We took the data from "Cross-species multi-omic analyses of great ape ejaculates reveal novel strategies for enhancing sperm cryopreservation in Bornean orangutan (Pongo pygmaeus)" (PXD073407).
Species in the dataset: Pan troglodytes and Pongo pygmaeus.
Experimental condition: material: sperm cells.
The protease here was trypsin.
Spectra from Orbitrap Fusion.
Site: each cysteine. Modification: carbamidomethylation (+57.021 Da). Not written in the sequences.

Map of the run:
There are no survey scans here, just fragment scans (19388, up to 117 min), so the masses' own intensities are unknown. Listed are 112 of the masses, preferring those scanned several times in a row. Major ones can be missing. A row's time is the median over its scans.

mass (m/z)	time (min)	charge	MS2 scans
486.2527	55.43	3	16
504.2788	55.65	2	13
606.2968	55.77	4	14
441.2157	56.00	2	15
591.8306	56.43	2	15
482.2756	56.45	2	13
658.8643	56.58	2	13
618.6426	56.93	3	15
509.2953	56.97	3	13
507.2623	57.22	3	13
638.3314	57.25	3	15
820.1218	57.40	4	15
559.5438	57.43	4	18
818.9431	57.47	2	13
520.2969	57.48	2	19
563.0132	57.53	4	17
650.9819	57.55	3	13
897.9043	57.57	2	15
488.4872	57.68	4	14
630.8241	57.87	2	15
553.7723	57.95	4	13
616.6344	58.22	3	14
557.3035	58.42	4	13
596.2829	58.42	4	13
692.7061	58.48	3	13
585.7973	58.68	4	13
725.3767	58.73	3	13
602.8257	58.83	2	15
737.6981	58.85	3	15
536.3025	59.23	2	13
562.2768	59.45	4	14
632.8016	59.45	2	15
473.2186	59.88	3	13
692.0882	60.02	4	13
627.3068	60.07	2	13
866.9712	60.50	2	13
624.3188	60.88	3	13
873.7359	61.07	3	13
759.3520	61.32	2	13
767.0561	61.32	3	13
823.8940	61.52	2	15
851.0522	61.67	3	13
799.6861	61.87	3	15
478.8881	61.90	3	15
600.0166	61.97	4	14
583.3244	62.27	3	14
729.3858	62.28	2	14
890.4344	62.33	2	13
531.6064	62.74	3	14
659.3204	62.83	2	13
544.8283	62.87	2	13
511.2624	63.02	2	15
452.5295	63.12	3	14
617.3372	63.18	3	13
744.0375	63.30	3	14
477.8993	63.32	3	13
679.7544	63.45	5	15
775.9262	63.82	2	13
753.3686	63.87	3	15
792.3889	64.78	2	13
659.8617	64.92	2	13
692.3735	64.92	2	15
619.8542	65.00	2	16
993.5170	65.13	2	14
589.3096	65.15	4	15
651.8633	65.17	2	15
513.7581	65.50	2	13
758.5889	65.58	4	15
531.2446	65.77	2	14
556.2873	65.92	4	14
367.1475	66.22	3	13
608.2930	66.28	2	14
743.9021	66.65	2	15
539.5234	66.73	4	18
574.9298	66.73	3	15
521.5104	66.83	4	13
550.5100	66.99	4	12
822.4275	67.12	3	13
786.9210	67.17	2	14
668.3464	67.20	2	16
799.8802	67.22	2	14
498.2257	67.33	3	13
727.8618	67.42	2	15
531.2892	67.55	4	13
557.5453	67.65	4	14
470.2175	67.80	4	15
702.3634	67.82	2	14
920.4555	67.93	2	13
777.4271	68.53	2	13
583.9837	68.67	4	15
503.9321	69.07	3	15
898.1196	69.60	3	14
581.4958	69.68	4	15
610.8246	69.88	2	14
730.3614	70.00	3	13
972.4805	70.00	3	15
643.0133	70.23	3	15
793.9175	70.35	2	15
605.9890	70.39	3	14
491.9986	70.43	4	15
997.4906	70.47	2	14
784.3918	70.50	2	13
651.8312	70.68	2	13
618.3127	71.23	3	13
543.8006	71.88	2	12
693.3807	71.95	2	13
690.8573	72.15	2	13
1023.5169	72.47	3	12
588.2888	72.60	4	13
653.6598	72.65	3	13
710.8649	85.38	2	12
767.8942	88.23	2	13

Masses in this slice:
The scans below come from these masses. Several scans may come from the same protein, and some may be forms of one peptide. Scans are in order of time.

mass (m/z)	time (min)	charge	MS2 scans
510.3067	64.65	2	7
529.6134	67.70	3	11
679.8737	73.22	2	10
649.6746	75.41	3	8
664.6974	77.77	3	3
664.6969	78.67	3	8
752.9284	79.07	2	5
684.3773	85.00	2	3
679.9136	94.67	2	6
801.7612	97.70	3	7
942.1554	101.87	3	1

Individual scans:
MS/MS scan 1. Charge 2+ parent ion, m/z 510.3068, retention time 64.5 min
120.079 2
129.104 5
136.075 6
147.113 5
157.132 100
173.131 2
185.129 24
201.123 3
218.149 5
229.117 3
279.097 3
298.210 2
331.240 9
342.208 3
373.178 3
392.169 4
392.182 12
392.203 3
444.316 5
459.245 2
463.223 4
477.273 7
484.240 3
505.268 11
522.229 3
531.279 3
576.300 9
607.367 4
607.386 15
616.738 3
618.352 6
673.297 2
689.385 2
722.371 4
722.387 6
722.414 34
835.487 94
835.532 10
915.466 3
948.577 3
First choice: AILDYILAK
Posterior probability: 0.99
Lower-ranked matches: nothing close
From: FSIP2 isoform 1 (CK820_G0001697, A0A2J8PRQ1)
Assignments: Y immonium 136.075, y1 147.113, a2 157.132, b2 185.129, y2-NH3 201.123, y2 218.149, int. LD 229.117, int. DY 279.097, b3 298.210, y3 331.240, int. LDY 392.182, y4 444.316, int. ILDY 505.268, b5 576.300, y5 607.386, b6 689.385, y6 722.414, y7 835.487, y8 948.577

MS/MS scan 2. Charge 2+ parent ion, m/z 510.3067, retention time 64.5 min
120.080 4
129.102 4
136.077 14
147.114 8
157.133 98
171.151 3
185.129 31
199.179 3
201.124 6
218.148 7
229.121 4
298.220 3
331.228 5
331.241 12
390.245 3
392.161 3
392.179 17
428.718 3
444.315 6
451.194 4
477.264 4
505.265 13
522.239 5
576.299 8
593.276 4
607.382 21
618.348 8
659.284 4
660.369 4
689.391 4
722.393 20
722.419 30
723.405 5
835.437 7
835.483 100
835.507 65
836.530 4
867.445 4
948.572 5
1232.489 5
The same precursor as scan 1 and at about the same time. Recurring here: that scan's b6, y1, y2, y4, y5, y6, y7 and y8.
First choice: AILDYILAK
Posterior probability: 0.99
Lower-ranked matches: nothing close
From: FSIP2 isoform 1 (CK820_G0001697, A0A2J8PRQ1)
Assignments: y1-H2O 129.102, Y immonium 136.077, y1 147.114, a2 157.133, b2 185.129, y2-NH3 201.124, y2 218.148, y3 331.228, int. LDY 392.179, y4 444.315, int. ILDY 505.265, b5 576.299, y5 607.382, b6 689.391, y6 722.419, y7 835.483, y8 948.572

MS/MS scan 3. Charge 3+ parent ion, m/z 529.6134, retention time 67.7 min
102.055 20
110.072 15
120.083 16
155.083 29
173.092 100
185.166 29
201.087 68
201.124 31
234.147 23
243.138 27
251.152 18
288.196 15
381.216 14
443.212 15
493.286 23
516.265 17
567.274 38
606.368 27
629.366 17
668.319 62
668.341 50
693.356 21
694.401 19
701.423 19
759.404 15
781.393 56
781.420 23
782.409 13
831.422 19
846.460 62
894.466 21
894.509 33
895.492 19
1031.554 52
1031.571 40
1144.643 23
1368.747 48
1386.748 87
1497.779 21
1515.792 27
First choice: AEELIHLITGEFSK
Posterior probability: 0.99
Lower-ranked matches: nothing close
From: FSIP2 isoform 1 (CK820_G0001697, A0A2J8PRQ1)
Assignments: E immonium 102.055, H immonium 110.072, F immonium 120.083, a2 173.092, b2 201.087, y2 234.147, int. IH 251.152, y3 381.216, b4 443.212, y5 567.274, y11^2 629.366, y6 668.319, b12-H2O^2 668.341, b6 693.356, y7 781.420, y8 894.509, y9 1031.554, y10 1144.643, y12-H2O 1368.747, y12 1386.748, y13-H2O 1497.779, y13 1515.792

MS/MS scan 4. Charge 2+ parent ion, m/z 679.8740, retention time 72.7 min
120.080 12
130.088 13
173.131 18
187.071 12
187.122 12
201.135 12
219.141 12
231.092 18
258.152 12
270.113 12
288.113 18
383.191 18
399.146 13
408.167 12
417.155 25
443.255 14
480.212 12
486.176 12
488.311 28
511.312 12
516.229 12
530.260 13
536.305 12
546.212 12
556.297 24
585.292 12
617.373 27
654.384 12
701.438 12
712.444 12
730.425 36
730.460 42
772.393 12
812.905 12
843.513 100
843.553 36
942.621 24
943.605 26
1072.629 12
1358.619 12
First choice: GETEVILESILR
Posterior probability: 0.99
Lower-ranked matches: nothing close
From: FSIP2 isoform 1 (CK820_G0001697, A0A2J8PRQ1)
Assignments: b2 187.071, b3-H2O 270.113, b4-H2O 399.146, b4 417.155, y4 488.311, b5 516.229, y5 617.373, y6-H2O 712.444, y6 730.460

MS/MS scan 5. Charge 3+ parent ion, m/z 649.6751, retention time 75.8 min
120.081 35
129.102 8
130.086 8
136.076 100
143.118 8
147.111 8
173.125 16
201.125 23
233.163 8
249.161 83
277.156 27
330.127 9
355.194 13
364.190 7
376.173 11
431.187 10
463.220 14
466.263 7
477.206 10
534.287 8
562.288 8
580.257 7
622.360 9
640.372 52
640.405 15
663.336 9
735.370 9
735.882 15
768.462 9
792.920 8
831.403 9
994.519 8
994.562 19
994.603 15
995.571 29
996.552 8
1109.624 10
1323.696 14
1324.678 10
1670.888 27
First choice: YLSLFDVDPEKPPWLK
Posterior probability: 0.99
Lower-ranked matches: nothing close
From: FSIP2 isoform 1 (CK820_G0001697, A0A2J8PRQ1)
Assignments: F immonium 120.081, y1-H2O 129.102, y1-NH3 130.086, Y immonium 136.076, y1 147.111, int. LS 201.125, a2 249.161, b2 277.156, int. DVD 330.127, int. PEK 355.194, b3 364.190, int. SLFD 463.220, y5 640.372, y12^2 735.882, y6 768.462, y8 994.562, y11 1323.696, y14 1670.888

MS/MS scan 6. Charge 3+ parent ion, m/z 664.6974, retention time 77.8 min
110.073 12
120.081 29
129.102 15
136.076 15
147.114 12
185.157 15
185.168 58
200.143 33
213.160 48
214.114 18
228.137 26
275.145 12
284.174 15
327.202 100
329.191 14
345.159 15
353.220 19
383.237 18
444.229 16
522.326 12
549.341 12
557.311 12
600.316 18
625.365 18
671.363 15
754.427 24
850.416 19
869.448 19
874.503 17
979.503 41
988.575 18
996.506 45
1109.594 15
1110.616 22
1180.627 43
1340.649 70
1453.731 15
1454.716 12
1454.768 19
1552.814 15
First choice: IVNIVLCAIQNELEVHK
Posterior probability: 0.99
Lower-ranked matches: nothing close
From: FSIP2 isoform 1 (CK820_G0001697, A0A2J8PRQ1)
Assignments: H immonium 110.073, y1-H2O 129.102, y1 147.114, a2 185.168, b2 213.160, y2 284.174, b3 327.202, int. LCA 345.159, y3 383.237, int. VLCA 444.229, b5-NH3 522.326, y5 625.365, y8 996.506, y9 1109.594, y10 1180.627, y11 1340.649, y12 1453.731, y13 1552.814

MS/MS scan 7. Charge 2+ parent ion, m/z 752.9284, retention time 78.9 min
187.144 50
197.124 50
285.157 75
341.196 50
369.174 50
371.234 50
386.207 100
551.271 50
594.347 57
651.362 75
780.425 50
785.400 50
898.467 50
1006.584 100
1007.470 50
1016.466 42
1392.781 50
First choice: ITNGILLEILDYK
Posterior probability: 0.90
Lower-ranked matches: nothing close
From: FSIP2 isoform 1 (CK820_G0001697, A0A2J8PRQ1)
Assignments: a2 187.144, int. NGI 285.157, b4-NH3 369.174, b4 386.207, y5 651.362, y6 780.425, y8 1006.584

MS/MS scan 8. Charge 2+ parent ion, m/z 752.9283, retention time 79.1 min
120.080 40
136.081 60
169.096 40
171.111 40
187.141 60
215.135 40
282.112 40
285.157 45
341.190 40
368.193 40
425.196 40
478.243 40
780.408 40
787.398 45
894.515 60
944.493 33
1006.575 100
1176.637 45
First choice: ITNGILLEILDYK
Posterior probability: 0.90
Lower-ranked matches: nothing close
From: FSIP2 isoform 1 (CK820_G0001697, A0A2J8PRQ1)
Assignments: a2 187.141, b2 215.135, int. NGI 285.157, b4-H2O 368.193, y3 425.196, y6 780.408, y8 1006.575

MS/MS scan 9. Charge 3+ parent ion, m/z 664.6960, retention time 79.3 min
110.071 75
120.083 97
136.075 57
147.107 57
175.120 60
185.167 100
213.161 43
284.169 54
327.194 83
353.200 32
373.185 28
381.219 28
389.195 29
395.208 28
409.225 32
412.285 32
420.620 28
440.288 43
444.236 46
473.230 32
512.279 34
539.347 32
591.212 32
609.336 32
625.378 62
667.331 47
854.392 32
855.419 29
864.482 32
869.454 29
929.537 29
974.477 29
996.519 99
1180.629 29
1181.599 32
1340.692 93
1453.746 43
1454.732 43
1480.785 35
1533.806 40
The same precursor as scan 6, but 2 min later. The peaks in common include scan 6's b2, y2, y5, y8, y10 and y12.
First choice: IVNIVLCAIQNELEVHK
Posterior probability: 0.99
Lower-ranked matches: nothing close
From: FSIP2 isoform 1 (CK820_G0001697, A0A2J8PRQ1)
Assignments: H immonium 110.071, a2 185.167, b2 213.161, y2 284.169, b4 440.288, y4 512.279, b5 539.347, y5 625.378, y8 996.519, y10 1180.629, y12 1453.746

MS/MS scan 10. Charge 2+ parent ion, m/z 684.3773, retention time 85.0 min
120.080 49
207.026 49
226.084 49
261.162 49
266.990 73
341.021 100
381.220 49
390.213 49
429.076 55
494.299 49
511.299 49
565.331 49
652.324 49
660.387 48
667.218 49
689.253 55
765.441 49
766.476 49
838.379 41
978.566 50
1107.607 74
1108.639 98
First choice: FLENVISALFSK
Posterior probability: 0.99
Lower-ranked matches: nothing close
From: FSIP2 isoform 1 (CK820_G0001697, A0A2J8PRQ1)
Assignments: F immonium 120.080, b2 261.162, y3 381.220, y4 494.299, y5 565.331, y7 765.441, y9 978.566, y10 1107.607

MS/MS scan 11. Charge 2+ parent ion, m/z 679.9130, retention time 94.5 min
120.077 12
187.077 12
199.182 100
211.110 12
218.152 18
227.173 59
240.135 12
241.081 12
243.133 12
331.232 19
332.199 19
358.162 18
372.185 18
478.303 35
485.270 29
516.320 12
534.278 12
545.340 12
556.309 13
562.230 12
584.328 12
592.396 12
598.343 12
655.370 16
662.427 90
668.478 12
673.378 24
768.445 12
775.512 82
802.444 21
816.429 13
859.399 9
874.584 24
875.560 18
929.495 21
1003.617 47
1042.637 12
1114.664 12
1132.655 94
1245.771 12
First choice: LLEEVLALFLAK
Posterior probability: 0.99
Lower-ranked matches: nothing close
From: FSIP2 isoform 1 (CK820_G0001697, A0A2J8PRQ1)
Assignments: a2 199.182, y2 218.152, b2 227.173, int. LE 243.133, y3 331.232, int. ALF 332.199, int. EEV 358.162, y4 478.303, b4 485.270, b5 584.328, y6 662.427, b7 768.445, y7 775.512, y8 874.584, y9 1003.617, y10-H2O 1114.664, y10 1132.655

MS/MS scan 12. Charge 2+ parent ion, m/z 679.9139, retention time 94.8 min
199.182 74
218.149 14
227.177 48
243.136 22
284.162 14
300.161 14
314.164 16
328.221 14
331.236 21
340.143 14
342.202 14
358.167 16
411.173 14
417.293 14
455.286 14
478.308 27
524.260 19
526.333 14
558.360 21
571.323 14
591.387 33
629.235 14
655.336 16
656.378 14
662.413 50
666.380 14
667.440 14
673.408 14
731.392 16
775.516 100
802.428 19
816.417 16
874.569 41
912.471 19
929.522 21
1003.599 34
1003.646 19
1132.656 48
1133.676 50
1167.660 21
Same precursor as scan 11 and at about the same time. Recurring here: scan 11's y2, y3, y4, y6, y7, y8, y9 and y10.
First choice: LLEEVLALFLAK
Posterior probability: 0.99
Lower-ranked matches: nothing close
From: FSIP2 isoform 1 (CK820_G0001697, A0A2J8PRQ1)
Assignments: a2 199.182, y2 218.149, b2 227.177, int. LE 243.136, a3 328.221, y3 331.236, int. EVL 342.202, y4 478.308, y5 591.387, y6 662.413, y7 775.516, y8 874.569, y9 1003.599, y10 1132.656

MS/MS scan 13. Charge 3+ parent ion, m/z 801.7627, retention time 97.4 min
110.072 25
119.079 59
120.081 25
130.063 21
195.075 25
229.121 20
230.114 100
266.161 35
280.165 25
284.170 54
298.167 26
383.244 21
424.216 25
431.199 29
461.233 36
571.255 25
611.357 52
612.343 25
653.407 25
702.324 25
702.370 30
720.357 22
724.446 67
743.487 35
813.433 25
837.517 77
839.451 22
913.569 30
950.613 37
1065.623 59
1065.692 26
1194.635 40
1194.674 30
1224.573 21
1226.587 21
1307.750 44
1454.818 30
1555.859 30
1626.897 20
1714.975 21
First choice: TQPSLYSATFLEDIIIDLVHK
Posterior probability: 0.90
Lower-ranked matches: nothing close
From: FSIP2 isoform 1 (CK820_G0001697, A0A2J8PRQ1)
Assignments: H immonium 110.072, F immonium 120.081, b2 230.114, y2-H2O 266.161, y2 284.170, y3 383.244, y5 611.357, y6 724.446, y7 837.517, y8 950.613, y9 1065.623, y10 1194.674, y11 1307.750, y12 1454.818, y13 1555.859, y14 1626.897

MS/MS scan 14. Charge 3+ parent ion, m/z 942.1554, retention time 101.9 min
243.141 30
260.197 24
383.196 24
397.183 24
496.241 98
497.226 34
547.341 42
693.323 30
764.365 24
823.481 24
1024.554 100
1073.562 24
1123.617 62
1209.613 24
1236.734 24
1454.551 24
First choice: ESPTVPVADNATIEYIVNSIYTSVLK picked at isotope +1
Posterior probability: 0.60
Lower-ranked matches: nothing close
From: FSIP2 isoform 1 (CK820_G0001697, A0A2J8PRQ1), if the peptide is right
Assignments: y2 260.197, b5-H2O 496.241, y5 547.341, y7 823.481, y9 1024.554, y10 1123.617, y11 1236.734

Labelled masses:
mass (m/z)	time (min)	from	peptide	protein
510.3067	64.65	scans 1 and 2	AILDYILAK	FSIP2 isoform 1 (A0A2J8PRQ1)
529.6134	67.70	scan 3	AEELIHLITGEFSK	FSIP2 isoform 1 (A0A2J8PRQ1)
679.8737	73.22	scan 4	GETEVILESILR	FSIP2 isoform 1 (A0A2J8PRQ1)
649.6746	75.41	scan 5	YLSLFDVDPEKPPWLK	FSIP2 isoform 1 (A0A2J8PRQ1)
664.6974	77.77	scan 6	IVNIVLCAIQNELEVHK	FSIP2 isoform 1 (A0A2J8PRQ1)
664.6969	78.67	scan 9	IVNIVLCAIQNELEVHK	FSIP2 isoform 1 (A0A2J8PRQ1)
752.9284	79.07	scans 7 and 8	ITNGILLEILDYK	FSIP2 isoform 1 (A0A2J8PRQ1)
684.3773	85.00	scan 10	FLENVISALFSK	FSIP2 isoform 1 (A0A2J8PRQ1)
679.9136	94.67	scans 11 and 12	LLEEVLALFLAK	FSIP2 isoform 1 (A0A2J8PRQ1)
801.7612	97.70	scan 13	TQPSLYSATFLEDIIIDLVHK	FSIP2 isoform 1 (A0A2J8PRQ1)
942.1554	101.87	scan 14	ESPTVPVADNATIEYIVNSIYTSVLK picked at isotope +1 (uncertain)	FSIP2 isoform 1 (A0A2J8PRQ1), if the peptide is right

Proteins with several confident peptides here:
- Scans 1, 2, 3, 4, 5, 6, 7, 8, 9, 10, 11, 12 and 13: 9 peptides of FSIP2 isoform 1 (CK820_G0001697, A0A2J8PRQ1). These scans cover residues 702-713, 1232-1247, 1298-1314, 1486-1494, 4100-4112, 4679-4692, 5288-5308, 6033-6044 and 6368-6379 of its 6928 residues. Scan 14 may belong here too.